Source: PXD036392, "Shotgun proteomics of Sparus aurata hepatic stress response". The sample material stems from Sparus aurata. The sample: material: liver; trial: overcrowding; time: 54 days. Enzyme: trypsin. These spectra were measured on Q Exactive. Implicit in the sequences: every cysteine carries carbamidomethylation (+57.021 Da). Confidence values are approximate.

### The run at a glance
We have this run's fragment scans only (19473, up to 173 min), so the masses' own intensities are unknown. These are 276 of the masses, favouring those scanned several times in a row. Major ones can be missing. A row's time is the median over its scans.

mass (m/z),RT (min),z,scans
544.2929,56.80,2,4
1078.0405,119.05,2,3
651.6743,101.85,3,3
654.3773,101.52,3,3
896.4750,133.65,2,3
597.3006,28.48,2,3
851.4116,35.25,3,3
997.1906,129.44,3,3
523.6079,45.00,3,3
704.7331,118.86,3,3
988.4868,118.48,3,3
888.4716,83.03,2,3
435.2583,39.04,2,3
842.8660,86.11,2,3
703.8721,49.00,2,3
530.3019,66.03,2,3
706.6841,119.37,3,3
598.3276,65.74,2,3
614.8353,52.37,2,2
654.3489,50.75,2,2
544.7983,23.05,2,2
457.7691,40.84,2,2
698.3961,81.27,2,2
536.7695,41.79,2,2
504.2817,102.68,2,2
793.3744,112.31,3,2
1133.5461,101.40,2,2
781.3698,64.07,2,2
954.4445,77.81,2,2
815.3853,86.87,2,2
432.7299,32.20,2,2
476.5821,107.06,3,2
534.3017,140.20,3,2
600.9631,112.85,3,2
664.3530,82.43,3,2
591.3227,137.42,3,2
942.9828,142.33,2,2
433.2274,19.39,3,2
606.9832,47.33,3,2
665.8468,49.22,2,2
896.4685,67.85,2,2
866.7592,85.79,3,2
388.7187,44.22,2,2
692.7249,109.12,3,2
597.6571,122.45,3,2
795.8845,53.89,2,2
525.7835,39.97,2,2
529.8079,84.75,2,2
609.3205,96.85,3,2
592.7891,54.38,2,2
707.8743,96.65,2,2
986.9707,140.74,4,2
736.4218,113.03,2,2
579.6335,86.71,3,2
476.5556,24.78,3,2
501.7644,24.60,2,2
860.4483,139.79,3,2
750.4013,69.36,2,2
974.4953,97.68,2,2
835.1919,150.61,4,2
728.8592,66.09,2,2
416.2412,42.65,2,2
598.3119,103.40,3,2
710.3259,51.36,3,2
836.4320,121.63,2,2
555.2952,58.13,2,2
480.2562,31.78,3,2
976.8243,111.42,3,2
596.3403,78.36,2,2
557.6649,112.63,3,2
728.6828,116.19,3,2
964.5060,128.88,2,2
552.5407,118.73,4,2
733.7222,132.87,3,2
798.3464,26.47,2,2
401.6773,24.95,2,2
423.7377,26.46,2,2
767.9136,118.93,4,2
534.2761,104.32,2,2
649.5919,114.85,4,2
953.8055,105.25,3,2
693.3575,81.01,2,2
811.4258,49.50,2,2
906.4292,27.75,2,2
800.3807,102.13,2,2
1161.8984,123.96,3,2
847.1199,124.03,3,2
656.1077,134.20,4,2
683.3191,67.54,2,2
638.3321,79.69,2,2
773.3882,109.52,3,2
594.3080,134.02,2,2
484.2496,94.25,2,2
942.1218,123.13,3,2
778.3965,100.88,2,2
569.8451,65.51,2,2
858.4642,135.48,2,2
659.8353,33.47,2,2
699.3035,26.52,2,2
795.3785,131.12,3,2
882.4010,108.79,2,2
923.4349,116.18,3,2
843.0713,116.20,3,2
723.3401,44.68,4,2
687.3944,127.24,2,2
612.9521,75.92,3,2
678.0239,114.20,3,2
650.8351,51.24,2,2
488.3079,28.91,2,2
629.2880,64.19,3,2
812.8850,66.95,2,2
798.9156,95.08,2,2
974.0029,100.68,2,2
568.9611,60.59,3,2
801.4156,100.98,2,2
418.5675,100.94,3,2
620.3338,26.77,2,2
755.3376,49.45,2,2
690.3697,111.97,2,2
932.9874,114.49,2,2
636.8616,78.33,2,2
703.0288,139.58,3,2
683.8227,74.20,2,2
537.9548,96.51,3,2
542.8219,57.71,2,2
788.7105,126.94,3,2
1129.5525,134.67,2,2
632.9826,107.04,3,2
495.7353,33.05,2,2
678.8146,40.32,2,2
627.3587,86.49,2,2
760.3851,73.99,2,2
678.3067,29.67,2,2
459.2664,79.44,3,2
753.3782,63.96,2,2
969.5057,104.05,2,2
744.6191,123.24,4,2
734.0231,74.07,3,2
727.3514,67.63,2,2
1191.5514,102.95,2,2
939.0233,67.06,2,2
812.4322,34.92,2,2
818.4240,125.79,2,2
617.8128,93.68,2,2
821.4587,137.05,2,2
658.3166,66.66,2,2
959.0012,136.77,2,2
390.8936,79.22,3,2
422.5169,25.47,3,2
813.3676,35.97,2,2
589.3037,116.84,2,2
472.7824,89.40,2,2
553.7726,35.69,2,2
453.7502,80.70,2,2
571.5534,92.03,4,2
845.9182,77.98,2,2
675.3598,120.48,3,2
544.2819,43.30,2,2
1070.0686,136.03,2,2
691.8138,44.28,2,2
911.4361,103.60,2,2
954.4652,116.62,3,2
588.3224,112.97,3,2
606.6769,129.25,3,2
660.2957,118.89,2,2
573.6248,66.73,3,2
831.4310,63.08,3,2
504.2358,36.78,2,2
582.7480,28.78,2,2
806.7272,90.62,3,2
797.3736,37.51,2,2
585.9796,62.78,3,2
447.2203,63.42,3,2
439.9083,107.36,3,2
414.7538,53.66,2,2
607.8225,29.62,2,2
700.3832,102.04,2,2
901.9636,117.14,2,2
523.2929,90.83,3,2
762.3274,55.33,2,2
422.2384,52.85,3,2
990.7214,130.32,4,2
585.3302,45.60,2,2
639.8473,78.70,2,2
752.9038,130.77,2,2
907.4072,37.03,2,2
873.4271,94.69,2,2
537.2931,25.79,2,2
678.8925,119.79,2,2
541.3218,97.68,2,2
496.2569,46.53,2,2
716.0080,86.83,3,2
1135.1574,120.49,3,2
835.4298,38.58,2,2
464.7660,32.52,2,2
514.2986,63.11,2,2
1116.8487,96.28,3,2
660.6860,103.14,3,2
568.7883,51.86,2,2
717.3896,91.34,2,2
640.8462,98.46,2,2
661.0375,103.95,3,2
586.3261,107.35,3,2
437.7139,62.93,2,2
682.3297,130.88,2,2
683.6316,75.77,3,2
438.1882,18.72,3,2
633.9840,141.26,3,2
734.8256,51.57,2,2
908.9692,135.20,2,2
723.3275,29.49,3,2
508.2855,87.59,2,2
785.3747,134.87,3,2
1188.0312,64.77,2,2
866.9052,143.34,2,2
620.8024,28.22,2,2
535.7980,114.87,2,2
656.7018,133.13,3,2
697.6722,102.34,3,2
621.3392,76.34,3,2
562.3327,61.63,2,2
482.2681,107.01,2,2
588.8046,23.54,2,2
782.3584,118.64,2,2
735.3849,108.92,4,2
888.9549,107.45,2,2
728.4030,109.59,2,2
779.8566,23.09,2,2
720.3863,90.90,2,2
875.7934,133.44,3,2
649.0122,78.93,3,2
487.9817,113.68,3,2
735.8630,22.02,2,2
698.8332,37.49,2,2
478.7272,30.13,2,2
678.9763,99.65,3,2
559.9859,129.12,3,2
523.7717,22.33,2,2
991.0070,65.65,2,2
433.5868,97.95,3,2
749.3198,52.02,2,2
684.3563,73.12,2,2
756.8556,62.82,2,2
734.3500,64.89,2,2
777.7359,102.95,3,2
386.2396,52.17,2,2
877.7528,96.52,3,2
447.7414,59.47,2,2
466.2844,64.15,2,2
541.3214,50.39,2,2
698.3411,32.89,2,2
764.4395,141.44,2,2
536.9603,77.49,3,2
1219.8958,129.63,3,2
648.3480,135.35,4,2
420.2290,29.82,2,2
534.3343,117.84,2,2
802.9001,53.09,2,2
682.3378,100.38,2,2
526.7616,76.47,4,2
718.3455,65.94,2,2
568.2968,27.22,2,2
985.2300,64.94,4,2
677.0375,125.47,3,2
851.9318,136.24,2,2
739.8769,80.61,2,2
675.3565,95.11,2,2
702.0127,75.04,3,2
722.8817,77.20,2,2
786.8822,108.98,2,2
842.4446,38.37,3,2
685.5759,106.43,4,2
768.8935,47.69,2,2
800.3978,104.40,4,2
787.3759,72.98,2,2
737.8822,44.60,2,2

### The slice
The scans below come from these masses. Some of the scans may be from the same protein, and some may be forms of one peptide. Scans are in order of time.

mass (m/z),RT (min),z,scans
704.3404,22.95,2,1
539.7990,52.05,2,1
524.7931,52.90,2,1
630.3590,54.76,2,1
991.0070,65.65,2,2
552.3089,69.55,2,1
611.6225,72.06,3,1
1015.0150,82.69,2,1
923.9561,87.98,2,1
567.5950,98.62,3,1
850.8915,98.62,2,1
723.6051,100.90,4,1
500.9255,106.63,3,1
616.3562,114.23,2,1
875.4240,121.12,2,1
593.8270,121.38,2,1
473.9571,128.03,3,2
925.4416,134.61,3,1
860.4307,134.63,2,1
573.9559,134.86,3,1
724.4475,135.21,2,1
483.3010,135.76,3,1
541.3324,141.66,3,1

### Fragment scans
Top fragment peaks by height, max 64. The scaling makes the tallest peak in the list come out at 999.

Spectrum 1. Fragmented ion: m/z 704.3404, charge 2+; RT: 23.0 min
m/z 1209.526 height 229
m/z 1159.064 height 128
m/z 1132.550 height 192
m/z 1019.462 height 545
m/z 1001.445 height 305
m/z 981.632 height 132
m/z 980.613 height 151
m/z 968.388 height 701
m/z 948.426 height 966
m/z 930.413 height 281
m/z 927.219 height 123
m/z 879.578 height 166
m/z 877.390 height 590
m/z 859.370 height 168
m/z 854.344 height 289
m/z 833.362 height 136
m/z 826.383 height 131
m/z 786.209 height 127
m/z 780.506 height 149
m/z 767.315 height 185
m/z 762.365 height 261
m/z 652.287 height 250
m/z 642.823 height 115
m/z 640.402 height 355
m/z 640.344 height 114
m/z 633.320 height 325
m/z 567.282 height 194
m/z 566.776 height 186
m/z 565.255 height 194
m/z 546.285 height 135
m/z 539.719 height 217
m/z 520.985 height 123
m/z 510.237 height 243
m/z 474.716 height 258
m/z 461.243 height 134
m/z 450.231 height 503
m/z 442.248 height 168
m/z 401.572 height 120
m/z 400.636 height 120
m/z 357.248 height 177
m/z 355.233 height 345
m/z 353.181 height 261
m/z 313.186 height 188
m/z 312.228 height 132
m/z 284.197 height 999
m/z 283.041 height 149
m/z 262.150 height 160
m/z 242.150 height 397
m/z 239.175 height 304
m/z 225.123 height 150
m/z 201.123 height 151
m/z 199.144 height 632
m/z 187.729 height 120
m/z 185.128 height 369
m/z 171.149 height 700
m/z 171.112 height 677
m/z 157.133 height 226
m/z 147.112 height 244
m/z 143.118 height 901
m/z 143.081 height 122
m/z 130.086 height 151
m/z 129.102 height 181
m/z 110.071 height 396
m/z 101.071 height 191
Interpretation: no reliable match

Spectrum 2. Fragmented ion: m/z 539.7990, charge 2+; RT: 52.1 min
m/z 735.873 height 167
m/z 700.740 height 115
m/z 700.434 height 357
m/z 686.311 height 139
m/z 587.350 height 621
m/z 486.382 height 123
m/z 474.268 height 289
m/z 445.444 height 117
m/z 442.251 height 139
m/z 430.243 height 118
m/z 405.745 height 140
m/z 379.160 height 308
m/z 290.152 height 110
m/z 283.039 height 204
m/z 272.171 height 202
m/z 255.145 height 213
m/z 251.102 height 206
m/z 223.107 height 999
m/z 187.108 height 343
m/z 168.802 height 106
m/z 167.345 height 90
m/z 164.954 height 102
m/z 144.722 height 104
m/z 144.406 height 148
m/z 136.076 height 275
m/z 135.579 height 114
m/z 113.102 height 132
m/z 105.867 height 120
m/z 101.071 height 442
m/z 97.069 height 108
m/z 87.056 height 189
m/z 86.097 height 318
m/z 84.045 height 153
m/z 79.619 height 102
Interpretation: SYQIITTPR
Est. probability: 0.99
Could also be: nothing close
Protein: a variant or close relative of Cytochrome P450, family 2, subfamily Y, polypeptide 3 (LOC115575969, A0A671WT51)
Matched peaks:
ion	m/z
immonium Q-NH3	84.045
immonium L/I	86.097
immonium Q	101.071
immonium Y	136.076
a2	223.107
b2	251.102
y2-NH3	255.145
y2	272.171
b3	379.160
y7-H2O^2	405.745
y4	474.268
y5	587.350
y6	700.434

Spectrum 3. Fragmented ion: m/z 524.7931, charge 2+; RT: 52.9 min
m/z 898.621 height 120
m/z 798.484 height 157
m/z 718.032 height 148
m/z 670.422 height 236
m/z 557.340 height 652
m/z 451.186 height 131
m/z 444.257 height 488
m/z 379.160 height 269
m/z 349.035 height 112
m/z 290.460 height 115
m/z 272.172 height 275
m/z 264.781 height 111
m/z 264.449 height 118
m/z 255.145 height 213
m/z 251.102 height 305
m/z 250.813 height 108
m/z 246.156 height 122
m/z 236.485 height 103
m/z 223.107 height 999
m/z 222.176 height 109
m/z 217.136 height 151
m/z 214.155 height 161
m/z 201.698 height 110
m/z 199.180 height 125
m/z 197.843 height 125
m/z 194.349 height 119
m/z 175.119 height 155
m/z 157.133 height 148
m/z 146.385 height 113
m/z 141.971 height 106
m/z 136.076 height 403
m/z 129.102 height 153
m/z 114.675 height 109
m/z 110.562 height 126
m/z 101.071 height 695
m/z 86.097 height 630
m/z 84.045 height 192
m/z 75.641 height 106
Interpretation: SYQIIATPR
Est. probability: 0.99
Could also be: nothing close
Protein: Cytochrome P450, family 2, subfamily Y, polypeptide 3 (LOC115575969, A0A671WT51)
Matched peaks:
ion	m/z
immonium Q-NH3	84.045
immonium L/I	86.097
immonium Q	101.071
immonium Y	136.076
y1	175.119
a2	223.107
b2	251.102
y2-NH3	255.145
y2	272.172
b3	379.160
y4	444.257
y5	557.340
y6	670.422
y7	798.484

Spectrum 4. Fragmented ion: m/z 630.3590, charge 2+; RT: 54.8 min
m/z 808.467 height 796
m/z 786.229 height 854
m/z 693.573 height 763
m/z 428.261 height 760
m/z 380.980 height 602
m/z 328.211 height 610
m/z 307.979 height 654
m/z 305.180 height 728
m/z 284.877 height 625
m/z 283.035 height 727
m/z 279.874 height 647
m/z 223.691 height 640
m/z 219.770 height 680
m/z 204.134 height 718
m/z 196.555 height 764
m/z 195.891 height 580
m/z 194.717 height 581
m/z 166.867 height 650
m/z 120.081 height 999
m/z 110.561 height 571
Interpretation: RLGALAPEFTGK
Est. probability: 0.90
Could also be: nothing close
Protein: Endoplasmic reticulum resident protein 27 (erp27, A0A671YHN1)
Matched peaks:
ion	m/z
immonium F	120.081
y2	204.134
y3	305.180
b8	808.467

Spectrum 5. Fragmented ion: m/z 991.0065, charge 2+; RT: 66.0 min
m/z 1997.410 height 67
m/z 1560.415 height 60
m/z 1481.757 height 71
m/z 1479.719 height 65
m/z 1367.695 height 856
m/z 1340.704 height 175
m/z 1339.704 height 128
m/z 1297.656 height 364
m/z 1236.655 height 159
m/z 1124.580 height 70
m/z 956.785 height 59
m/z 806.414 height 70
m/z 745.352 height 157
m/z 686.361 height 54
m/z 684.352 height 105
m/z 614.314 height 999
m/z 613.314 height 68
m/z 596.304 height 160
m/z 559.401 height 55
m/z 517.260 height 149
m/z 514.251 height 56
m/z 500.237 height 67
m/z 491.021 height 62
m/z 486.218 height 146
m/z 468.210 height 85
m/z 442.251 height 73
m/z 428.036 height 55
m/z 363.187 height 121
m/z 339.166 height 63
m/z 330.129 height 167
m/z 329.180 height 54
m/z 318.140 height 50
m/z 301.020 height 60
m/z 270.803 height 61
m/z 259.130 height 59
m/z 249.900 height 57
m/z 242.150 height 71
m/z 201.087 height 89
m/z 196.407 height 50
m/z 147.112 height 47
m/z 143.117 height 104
Interpretation: AVAEELAPERGIMPPGSEK
Est. probability: 0.99
Could also be: nothing close
Protein: Betaine homocysteine methyltransferase (BHMT, Q1KMD2)
Matched peaks:
ion	m/z
a2	143.117
y1	147.112
internal AE	201.087
b3	242.150
y2-NH3	259.130
internal AEE	330.129
internal PPGS	339.166
y3	363.187
internal PPGSE	468.210
b5	500.237
y5	517.260
y6-H2O	596.304
b6	613.314
y6	614.314
b7	684.352
y7	745.352
b12	1236.655
y12	1297.656
a13	1339.704
a13 isotope	1340.704
b13	1367.695

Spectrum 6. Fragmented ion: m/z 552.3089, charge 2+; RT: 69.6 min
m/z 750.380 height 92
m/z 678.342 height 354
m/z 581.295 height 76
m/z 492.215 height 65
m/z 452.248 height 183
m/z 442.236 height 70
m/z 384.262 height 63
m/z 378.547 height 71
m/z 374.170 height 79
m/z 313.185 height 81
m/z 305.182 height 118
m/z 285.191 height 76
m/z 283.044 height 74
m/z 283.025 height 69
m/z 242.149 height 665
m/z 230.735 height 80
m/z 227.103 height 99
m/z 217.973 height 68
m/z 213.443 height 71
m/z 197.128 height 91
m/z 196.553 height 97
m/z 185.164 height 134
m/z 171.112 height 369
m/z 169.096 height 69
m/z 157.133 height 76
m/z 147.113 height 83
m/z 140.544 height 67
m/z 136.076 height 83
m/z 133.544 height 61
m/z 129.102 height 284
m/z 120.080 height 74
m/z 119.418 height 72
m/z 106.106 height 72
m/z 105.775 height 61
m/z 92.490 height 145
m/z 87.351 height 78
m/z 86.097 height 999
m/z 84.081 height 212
Interpretation: LGALAPEFTGK
Est. probability: 0.99
Could also be: nothing close
Protein: Endoplasmic reticulum resident protein 27 (erp27, A0A671YHN1)
Matched peaks:
ion	m/z
immonium K-NH3	84.081
immonium L/I	86.097
immonium F	120.080
y1-H2O	129.102
y1	147.113
internal AP	169.096
b2	171.112
internal PE	227.103
b3	242.149
y3	305.182
internal GALA	313.185
internal PEF	374.170
y4	452.248
y5	581.295
y6	678.342

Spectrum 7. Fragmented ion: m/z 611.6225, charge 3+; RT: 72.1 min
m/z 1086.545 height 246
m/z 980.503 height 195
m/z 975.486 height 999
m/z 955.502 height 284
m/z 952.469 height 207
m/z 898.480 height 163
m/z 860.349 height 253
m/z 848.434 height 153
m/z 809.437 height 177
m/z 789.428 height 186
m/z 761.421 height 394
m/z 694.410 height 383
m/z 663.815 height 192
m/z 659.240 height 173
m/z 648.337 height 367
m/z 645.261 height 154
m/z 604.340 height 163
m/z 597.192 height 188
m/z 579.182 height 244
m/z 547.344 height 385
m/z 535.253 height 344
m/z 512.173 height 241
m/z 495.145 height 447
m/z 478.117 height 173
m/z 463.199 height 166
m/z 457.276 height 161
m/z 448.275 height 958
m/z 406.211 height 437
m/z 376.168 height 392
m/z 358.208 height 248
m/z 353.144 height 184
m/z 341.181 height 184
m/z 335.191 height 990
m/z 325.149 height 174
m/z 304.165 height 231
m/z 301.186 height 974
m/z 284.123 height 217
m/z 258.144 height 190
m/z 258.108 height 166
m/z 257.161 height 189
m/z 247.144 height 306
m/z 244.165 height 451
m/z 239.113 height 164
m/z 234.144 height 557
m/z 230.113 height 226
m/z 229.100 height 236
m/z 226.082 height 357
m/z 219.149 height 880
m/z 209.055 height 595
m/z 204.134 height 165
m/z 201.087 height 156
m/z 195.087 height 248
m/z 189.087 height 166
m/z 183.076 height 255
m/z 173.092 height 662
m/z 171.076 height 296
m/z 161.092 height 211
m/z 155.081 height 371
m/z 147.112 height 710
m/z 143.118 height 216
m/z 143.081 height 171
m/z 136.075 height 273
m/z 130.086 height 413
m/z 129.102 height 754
Interpretation: EATSTQEMGHLLEMQK
Est. probability: 0.99
Could also be: nothing close
Protein: a variant or close relative of Betaine homocysteine methyltransferase (BHMT, Q1KMD2)
Matched peaks:
ion	m/z
y1-H2O	129.102
y1-NH3	130.086
y1	147.112
a2	173.092
b2-H2O	183.076
b2	201.087
y2-H2O	257.161
y2-NH3	258.144
b3-H2O	284.123
y3	406.211
y4	535.253
y5	648.337
y11-NH3^2	663.815
y6	761.421
b8-H2O	860.349
y7	898.480
y8	955.502
y9	1086.545
Another precursor seems to contribute: VFGANEFVNPK/2 at m/z 611.32, with y2 244.165, b2 247.144, b3 304.165, y3 358.208, y4 457.276, y5 604.340, y9 975.486

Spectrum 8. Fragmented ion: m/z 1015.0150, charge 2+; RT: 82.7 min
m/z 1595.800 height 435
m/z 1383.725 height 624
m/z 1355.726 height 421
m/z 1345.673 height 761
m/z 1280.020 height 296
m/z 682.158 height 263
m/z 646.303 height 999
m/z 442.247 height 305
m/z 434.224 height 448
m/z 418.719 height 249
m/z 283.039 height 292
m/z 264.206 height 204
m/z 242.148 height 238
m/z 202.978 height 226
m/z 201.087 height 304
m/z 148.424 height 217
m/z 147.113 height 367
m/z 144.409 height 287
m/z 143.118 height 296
Interpretation: AVAEELAPERGFLPDASEK
Est. probability: 0.90
Could also be: nothing close
Protein: a variant or close relative of Betaine homocysteine methyltransferase (BHMT, Q1KMD2)
Matched peaks:
ion	m/z
a2	143.118
y1	147.113
internal AE	201.087
b3	242.148
y4	434.224
y6	646.303
y12	1345.673
a13	1355.726
b13	1383.725
b15	1595.800

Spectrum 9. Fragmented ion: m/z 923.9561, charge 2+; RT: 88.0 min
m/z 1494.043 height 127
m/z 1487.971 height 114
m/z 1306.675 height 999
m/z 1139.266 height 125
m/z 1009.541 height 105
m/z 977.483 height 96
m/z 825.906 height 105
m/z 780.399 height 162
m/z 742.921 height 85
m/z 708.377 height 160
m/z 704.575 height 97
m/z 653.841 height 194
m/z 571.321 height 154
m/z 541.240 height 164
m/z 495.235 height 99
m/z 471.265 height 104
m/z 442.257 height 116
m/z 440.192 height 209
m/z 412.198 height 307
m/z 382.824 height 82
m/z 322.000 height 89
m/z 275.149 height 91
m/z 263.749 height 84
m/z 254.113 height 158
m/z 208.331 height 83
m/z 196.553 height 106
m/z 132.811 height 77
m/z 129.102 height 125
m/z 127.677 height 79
Interpretation: [Formyl]-AGPWTPEATVTHPEAVR
Est. probability: 0.40
Could also be: nothing close
Protein: Betaine homocysteine methyltransferase (BHMT, Q1KMD2), if the peptide is right
Matched peaks:
ion	m/z
b3	254.113
a4	412.198
b4	440.192
b5	541.240
y5	571.321
y12^2	653.841
y6	708.377
y9	1009.541
y12	1306.675

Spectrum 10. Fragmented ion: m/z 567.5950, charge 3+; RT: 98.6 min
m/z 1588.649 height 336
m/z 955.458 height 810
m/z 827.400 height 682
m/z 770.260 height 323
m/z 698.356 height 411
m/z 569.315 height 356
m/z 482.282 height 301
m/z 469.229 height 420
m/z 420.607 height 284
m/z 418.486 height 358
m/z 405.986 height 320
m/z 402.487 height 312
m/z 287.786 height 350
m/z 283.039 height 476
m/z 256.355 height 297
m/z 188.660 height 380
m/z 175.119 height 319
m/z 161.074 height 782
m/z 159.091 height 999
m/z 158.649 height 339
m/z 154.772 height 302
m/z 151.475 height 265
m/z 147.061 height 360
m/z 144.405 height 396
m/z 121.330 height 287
Interpretation: GMEEWIQEESGHLR
Est. probability: 0.90
Could also be: nothing close
Protein: Cytochrome P450, family 2, subfamily Y, polypeptide 3 (LOC115575969, A0A671WT51)
Matched peaks:
ion	m/z
immonium W	159.091
a2	161.074
y1	175.119
y8-H2O^2	469.229
y4	482.282
y5	569.315
y6	698.356
y7	827.400
y8	955.458

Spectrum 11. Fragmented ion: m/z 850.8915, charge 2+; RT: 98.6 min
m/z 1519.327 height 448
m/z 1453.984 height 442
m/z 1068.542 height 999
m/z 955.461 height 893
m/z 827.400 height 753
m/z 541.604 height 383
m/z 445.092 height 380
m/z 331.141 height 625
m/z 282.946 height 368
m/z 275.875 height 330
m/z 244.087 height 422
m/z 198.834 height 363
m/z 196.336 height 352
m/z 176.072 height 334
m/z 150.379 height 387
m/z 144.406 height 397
Interpretation: GMEEWIQEESGHLR
Est. probability: 0.60
Could also be: nothing close
Protein: Cytochrome P450, family 2, subfamily Y, polypeptide 3 (LOC115575969, A0A671WT51), if the peptide is right
Matched peaks:
ion	m/z
y7	827.400
y8	955.461
y9	1068.542

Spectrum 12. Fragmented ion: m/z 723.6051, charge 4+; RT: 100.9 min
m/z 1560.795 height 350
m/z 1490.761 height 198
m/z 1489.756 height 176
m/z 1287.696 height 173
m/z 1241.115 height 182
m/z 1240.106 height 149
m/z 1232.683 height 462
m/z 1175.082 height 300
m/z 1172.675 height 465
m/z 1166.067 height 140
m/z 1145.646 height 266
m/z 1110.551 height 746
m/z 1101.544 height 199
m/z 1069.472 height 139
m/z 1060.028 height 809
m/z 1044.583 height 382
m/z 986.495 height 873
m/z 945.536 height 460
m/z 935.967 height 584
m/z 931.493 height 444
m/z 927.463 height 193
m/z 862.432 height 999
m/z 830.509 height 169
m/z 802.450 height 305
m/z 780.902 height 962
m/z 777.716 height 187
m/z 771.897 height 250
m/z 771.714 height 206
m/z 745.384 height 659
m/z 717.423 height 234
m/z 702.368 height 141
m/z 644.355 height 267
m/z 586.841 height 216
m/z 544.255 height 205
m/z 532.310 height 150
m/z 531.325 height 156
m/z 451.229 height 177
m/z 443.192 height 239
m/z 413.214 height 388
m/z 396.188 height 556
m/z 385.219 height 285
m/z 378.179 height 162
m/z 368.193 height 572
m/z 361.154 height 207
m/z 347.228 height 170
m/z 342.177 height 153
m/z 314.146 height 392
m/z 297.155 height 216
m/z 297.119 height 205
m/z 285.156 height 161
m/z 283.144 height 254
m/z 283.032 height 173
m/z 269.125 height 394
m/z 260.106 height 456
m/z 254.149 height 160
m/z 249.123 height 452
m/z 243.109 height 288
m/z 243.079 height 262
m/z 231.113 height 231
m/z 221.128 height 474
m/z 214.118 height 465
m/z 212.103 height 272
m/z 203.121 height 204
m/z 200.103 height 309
Interpretation: AGANVMQTFTFYASDDKLENRGQSLK
Est. probability: 0.99
Could also be: nothing close
Protein: Betaine homocysteine methyltransferase (BHMT, Q1KMD2)
Matched peaks:
ion	m/z
b3	200.103
internal NV	214.118
internal TF-CO	221.128
internal TF-H2O	231.113
internal GAN	243.109
internal TF	249.123
internal MQ	260.106
internal ANV	285.156
b4-NH3	297.119
b4	314.146
internal GANV	342.177
y3	347.228
internal MQT	361.154
a5	385.219
b5-NH3	396.188
b5	413.214
y5	532.310
b6	544.255
y10^2	586.841
y11^2	644.355
y13^2	745.384
y14-H2O^2	771.897
y14^2	780.902
y7	802.450
y15^2	862.432
y16-NH3^2	927.463
y8	931.493
y16^2	935.967
y17^2	986.495
y9	1044.583
y18^2	1060.028
y19-H2O^2	1101.544
y19^2	1110.551
y20-NH3^2	1166.067
y10	1172.675
y21^2	1240.106
y11	1287.696
y13	1489.756
y13 isotope	1490.761
y14	1560.795

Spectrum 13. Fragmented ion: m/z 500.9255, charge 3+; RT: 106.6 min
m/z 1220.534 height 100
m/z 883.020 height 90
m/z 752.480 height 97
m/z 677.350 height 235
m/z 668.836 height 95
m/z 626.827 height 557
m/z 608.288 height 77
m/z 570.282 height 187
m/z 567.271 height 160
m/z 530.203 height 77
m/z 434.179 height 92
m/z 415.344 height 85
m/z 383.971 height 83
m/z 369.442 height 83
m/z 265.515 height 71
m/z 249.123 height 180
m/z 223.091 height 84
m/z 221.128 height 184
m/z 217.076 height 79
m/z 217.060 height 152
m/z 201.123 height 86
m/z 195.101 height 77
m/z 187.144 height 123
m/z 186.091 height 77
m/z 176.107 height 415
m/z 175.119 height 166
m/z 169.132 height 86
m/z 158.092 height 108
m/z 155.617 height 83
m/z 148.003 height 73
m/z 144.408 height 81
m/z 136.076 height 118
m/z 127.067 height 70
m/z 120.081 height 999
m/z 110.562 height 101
Interpretation: FTLSTLRDFGMGR
Est. probability: 0.90
Could also be: nothing close
Protein: Cytochrome P450, family 2, subfamily Y, polypeptide 3 (LOC115575969, A0A671WT51)
Matched peaks:
ion	m/z
immonium F	120.081
y1-NH3	158.092
y1	175.119
internal LS	201.123
a2	221.128
b2	249.123
y5	567.271
y10^2	570.282
y11^2	626.827
y12-NH3^2	668.836
y12^2	677.350

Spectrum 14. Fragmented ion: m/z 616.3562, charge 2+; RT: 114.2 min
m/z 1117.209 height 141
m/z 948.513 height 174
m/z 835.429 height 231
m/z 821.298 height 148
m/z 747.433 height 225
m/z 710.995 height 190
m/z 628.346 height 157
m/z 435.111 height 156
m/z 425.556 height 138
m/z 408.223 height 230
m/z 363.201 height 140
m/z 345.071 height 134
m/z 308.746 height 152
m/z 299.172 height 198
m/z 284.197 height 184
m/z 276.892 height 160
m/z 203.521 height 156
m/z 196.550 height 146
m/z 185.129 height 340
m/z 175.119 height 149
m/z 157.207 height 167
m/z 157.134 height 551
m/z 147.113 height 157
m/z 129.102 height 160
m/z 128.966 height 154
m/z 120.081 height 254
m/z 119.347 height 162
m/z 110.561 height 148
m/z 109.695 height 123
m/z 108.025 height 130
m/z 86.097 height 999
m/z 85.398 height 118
Interpretation: ALVLNALENFK
Est. probability: 0.99
Could also be: nothing close
Protein: Cytochrome P450, family 7, subfamily A, polypeptide 1 (CYP7A1, A0A671UC51)
Matched peaks:
ion	m/z
immonium L/I	86.097
immonium F	120.081
y1-H2O	129.102
y1	147.113
a2	157.134
b2	185.129
b3	284.197
internal LNA	299.172
y3	408.223
y7	835.429
y8	948.513

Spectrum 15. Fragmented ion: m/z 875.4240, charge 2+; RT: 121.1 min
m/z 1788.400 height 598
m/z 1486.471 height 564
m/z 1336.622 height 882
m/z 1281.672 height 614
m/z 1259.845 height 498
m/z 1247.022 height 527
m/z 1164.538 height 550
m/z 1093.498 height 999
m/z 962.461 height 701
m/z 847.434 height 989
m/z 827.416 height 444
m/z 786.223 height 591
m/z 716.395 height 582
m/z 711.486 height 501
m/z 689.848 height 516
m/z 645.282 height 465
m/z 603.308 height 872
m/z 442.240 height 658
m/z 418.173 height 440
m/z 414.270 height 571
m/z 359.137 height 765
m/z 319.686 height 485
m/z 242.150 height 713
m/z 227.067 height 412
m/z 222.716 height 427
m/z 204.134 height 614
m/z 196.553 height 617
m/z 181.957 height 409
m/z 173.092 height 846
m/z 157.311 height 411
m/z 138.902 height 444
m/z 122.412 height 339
Interpretation: TAIQTAAMDMLGGDGIGK
Est. probability: 0.90
Could also be: nothing close
Protein: Hydroxysteroid dehydrogenase-like protein 2 (HSDL2, A0A671W370)
Matched peaks:
ion	m/z
b2	173.092
y2	204.134
y7	603.308
y8	716.395
y9	847.434
y10	962.461
y11	1093.498
y12	1164.538
y14	1336.622

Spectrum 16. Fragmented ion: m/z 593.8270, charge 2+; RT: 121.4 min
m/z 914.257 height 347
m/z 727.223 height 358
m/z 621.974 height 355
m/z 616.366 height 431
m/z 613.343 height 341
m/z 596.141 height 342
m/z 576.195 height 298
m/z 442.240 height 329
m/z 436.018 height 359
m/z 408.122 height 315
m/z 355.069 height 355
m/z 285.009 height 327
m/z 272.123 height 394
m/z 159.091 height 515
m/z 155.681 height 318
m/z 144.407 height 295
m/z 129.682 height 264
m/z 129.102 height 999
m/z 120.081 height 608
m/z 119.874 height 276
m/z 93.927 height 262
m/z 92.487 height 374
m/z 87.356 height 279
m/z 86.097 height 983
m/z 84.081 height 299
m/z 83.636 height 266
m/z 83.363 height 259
Interpretation: GVDWIINEIK
Est. probability: 0.60
Could also be: nothing close
Protein: NADH dehydrogenase [ubiquinone] flavoprotein 1, mitochondrial (NDUFV1, A0A0F6MX03), if the peptide is right
Matched peaks:
ion	m/z
immonium K-NH3	84.081
immonium L/I	86.097
a2	129.102
immonium W	159.091
b3	272.123
y5	616.366

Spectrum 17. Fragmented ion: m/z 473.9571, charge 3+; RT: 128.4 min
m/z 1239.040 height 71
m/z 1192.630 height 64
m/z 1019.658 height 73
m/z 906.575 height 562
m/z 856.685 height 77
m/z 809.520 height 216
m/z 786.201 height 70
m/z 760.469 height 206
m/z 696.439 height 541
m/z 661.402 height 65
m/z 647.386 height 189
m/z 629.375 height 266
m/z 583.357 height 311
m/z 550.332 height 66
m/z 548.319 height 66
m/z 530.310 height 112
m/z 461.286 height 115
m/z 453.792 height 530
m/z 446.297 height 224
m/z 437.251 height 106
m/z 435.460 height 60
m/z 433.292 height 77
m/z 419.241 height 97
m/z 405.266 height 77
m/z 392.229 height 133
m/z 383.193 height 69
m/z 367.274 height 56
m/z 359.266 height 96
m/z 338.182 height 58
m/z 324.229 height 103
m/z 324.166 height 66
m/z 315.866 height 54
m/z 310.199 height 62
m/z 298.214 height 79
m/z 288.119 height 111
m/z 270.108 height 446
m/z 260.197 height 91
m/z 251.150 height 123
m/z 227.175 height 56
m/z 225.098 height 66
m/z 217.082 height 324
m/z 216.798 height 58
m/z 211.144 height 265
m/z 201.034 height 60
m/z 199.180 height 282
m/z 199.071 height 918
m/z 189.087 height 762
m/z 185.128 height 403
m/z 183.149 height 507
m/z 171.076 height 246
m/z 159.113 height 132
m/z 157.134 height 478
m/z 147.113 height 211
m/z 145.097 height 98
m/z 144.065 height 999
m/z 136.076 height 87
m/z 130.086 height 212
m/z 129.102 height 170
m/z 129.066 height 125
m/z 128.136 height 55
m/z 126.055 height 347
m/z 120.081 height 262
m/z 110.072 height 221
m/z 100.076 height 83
Interpretation: DTAIIPLLHSVLK
Est. probability: 0.99
Could also be: nothing close
Protein: Cytochrome P450, family 2, subfamily Y, polypeptide 3 (LOC115575969, A0A671WT51)
Matched peaks:
ion	m/z
immonium H	110.072
y1-H2O	129.102
y1-NH3	130.086
y1	147.113
internal AI-CO	157.134
internal IP-CO	183.149
internal AI	185.128
a2	189.087
b2-H2O	199.071
internal II-CO	199.180
internal IP	211.144
b2	217.082
internal HS	225.098
internal II	227.175
internal LH	251.150
y2	260.197
b3-H2O	270.108
b3	288.119
internal AII	298.214
internal HSV	324.166
internal IIP	324.229
internal LHS	338.182
y3	359.266
b4-H2O	383.193
y7^2	405.266
internal LHSV	437.251
y4	446.297
y8^2	453.792
internal PLLH	461.286
internal PLLHS	548.319
y5	583.357
internal PLLHSV	647.386
y6	696.439
y7	809.520
y8	906.575
y9	1019.658

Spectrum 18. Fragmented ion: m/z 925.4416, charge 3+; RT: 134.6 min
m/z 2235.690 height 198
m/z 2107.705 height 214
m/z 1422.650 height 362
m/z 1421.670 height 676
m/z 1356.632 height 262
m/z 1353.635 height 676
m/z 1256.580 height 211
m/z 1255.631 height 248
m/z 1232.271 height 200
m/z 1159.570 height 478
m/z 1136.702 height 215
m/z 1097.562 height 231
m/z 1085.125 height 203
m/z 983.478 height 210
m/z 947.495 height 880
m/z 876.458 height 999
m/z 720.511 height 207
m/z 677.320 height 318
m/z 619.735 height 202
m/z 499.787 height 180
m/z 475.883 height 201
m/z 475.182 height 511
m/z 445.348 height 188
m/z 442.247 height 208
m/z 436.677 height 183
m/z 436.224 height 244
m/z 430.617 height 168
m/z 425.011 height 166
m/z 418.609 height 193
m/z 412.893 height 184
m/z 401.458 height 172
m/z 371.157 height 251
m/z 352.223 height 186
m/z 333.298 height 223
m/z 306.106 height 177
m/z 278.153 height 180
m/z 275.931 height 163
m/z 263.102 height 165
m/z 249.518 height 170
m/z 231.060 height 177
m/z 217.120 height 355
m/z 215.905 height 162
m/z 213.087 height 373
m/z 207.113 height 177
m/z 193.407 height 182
Interpretation: VFRGTVTDAPDFDPSADAEALYSAMK
Est. probability: 0.90
Could also be: nothing close
Protein: Annexin (ANXA6, A0A671U8B3)
Matched peaks:
ion	m/z
y2	278.153
internal DPSA	371.157
y4	436.224
internal PDFD	475.182
y13^2	677.320
b8	876.458
b9	947.495
y9	983.478
b11	1159.570
y12	1256.580
y13	1353.635
b13	1421.670

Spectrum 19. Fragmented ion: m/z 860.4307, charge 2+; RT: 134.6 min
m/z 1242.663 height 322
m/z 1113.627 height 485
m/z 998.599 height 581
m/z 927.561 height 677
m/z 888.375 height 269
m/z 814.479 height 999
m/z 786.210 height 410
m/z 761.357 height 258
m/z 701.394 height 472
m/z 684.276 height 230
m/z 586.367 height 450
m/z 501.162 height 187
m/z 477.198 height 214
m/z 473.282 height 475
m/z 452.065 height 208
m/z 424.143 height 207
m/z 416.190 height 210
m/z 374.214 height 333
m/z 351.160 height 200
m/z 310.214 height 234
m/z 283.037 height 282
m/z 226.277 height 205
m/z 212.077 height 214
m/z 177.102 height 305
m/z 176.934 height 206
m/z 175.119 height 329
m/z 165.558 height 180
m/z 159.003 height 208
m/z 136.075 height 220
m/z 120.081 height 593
Interpretation: GFGTDEDAIIDIVAQR
Est. probability: 0.99
Could also be: nothing close
Protein: Annexin (ANXA6, A0A671U8B3)
Matched peaks:
ion	m/z
immonium F	120.081
y1	175.119
a2	177.102
y3	374.214
y4	473.282
y5	586.367
y6	701.394
y7	814.479
b9-H2O	888.375
y8	927.561
y9	998.599
y10	1113.627
y11	1242.663

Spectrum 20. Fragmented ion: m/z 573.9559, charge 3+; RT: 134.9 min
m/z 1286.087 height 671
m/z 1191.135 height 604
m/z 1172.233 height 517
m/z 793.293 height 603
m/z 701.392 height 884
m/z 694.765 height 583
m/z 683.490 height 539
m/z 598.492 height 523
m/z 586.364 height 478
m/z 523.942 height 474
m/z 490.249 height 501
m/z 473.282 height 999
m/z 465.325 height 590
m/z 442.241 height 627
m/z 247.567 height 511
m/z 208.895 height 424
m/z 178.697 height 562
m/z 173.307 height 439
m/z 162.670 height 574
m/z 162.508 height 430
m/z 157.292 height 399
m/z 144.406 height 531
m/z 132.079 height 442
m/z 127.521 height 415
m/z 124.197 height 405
The same neutral mass as scan 19, in a different charge state and at about the same time. The peaks in common include scan 19's y4, y5 and y6.
Interpretation: GFGTDEDAIIDIVAQR
Est. probability: 0.90
Could also be: nothing close
Protein: Annexin (ANXA6, A0A671U8B3)
Matched peaks:
ion	m/z
y4	473.282
y5	586.364
y6	701.392
b8	793.293

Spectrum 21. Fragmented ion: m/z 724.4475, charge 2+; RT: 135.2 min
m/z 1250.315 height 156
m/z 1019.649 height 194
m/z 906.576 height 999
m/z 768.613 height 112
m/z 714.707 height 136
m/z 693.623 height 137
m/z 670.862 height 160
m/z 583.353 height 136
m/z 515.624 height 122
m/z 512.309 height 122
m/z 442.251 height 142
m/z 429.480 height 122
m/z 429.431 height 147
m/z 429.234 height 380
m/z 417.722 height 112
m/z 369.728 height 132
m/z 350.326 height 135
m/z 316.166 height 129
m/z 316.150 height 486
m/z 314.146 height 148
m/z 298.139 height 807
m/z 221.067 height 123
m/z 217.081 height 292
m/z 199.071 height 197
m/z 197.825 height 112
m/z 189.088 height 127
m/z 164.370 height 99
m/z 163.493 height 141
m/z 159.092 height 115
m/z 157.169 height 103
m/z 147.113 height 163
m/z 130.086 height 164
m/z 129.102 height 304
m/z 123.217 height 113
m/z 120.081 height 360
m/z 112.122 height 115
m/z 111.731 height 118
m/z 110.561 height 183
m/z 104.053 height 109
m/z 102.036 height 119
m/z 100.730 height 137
Interpretation: DTVIIPLLHSVLK
Est. probability: 0.99
Could also be: nothing close
Protein: a variant or close relative of Cytochrome P450, family 2, subfamily Y, polypeptide 3 (LOC115575969, A0A671WT51)
Matched peaks:
ion	m/z
y1-H2O	129.102
y1-NH3	130.086
y1	147.113
a2	189.088
b2-H2O	199.071
b2	217.081
b3-H2O	298.139
b3	316.150
b4	429.234
y5	583.353
y8	906.576

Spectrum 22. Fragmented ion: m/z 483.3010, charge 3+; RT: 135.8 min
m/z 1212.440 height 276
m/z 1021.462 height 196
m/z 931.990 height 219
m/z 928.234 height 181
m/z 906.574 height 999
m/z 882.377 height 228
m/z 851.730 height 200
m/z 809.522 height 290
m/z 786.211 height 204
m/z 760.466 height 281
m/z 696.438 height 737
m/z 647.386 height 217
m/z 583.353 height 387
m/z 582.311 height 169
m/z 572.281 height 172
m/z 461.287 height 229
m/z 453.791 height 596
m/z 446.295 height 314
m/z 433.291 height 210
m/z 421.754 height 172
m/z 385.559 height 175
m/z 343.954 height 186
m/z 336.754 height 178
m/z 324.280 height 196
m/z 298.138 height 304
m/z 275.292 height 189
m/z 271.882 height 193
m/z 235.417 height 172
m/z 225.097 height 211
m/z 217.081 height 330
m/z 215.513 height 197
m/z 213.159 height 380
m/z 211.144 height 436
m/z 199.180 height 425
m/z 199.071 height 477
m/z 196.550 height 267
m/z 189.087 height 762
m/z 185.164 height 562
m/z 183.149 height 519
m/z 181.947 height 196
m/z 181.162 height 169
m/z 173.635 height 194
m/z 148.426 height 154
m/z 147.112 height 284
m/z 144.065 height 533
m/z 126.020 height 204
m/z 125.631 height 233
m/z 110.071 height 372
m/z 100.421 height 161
The same neutral mass as scan 21, in a different charge state. Shared peaks include that scan's b2, y1, y5 and y8.
Interpretation: DTVIIPLLHSVLK
Est. probability: 0.99
Could also be: nothing close
Protein: a variant or close relative of Cytochrome P450, family 2, subfamily Y, polypeptide 3 (LOC115575969, A0A671WT51)
Matched peaks:
ion	m/z
immonium H	110.071
y1	147.112
a2	189.087
b2-H2O	199.071
b2	217.081
b3-H2O	298.138
y4	446.295
y8^2	453.791
internal PLLH	461.287
y5	583.353
internal PLLHSV	647.386
y6	696.438
y7	809.522
y8	906.574

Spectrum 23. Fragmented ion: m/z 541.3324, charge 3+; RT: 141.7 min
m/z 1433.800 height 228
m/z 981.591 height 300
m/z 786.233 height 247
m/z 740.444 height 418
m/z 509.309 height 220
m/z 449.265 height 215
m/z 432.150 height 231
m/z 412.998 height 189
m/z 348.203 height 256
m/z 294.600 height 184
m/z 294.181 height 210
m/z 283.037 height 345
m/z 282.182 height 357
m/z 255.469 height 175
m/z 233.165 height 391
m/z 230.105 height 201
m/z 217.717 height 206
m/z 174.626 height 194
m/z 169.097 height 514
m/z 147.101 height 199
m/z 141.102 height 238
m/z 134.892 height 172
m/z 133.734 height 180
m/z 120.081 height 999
Interpretation: IFPALVAGLPIHVFK
Est. probability: 0.60
Could also be: nothing close
Protein: Cytochrome P450, family 7, subfamily A, polypeptide 1 (CYP7A1, A0A671UC51), if the peptide is right
Matched peaks:
ion	m/z
immonium F	120.081
a2	233.165
internal PAL	282.182
y2	294.181
internal PIH	348.203
internal PALVAG	509.309
y6	740.444
y9	981.591

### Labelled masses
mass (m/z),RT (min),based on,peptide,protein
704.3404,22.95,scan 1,not assigned,-
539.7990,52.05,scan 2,SYQIITTPR,"a variant or close relative of Cytochrome P450, family 2, subfamily Y, polypeptide 3 (A0A671WT51)"
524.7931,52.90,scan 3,SYQIIATPR,"Cytochrome P450, family 2, subfamily Y, polypeptide 3 (A0A671WT51)"
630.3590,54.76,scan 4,RLGALAPEFTGK,erp27
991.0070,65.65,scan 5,AVAEELAPERGIMPPGSEK,BHMT
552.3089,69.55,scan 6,LGALAPEFTGK,erp27
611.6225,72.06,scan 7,EATSTQEMGHLLEMQK,a variant or close relative of BHMT
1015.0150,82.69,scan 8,AVAEELAPERGFLPDASEK,a variant or close relative of BHMT
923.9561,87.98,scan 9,[Formyl]-AGPWTPEATVTHPEAVR (only a guess),"BHMT, if the peptide is right"
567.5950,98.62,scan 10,GMEEWIQEESGHLR,"Cytochrome P450, family 2, subfamily Y, polypeptide 3 (A0A671WT51)"
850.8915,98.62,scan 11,GMEEWIQEESGHLR (uncertain),"Cytochrome P450, family 2, subfamily Y, polypeptide 3 (A0A671WT51), if the peptide is right"
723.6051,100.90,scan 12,AGANVMQTFTFYASDDKLENRGQSLK,BHMT
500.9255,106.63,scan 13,FTLSTLRDFGMGR,"Cytochrome P450, family 2, subfamily Y, polypeptide 3 (A0A671WT51)"
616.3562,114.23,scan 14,ALVLNALENFK,CYP7A1
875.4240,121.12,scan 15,TAIQTAAMDMLGGDGIGK,HSDL2
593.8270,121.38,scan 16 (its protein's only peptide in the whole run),GVDWIINEIK (uncertain),"NDUFV1, if the peptide is right (rests on one peptide)"
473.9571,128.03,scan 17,DTAIIPLLHSVLK,"Cytochrome P450, family 2, subfamily Y, polypeptide 3 (A0A671WT51)"
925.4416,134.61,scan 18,VFRGTVTDAPDFDPSADAEALYSAMK,ANXA6
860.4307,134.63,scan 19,GFGTDEDAIIDIVAQR,ANXA6
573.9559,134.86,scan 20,GFGTDEDAIIDIVAQR,ANXA6
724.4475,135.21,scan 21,DTVIIPLLHSVLK,"a variant or close relative of Cytochrome P450, family 2, subfamily Y, polypeptide 3 (A0A671WT51)"
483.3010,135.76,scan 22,DTVIIPLLHSVLK,"a variant or close relative of Cytochrome P450, family 2, subfamily Y, polypeptide 3 (A0A671WT51)"
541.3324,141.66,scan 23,IFPALVAGLPIHVFK (uncertain),"CYP7A1, if the peptide is right"

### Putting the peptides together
- Scans 2, 3, 10, 13, 17, 21 and 22: 6 peptides of Cytochrome P450, family 2, subfamily Y, polypeptide 3 (LOC115575969, A0A671WT51) or of its close relatives. Scan 11 may belong here too.
- Scans 4 and 6: 2 peptides of Endoplasmic reticulum resident protein 27 (erp27, A0A671YHN1). These scans cover residues 164-175 of its 254 residues.
- Scans 5, 7, 8 and 12: 4 peptides of Betaine homocysteine methyltransferase (BHMT, Q1KMD2) or of its close relatives. Scan 9 may belong here too.
- Scans 18, 19 and 20: 2 peptides of Annexin (ANXA6, A0A671U8B3). These scans cover residues 7-32 and 376-391 of its 679 residues.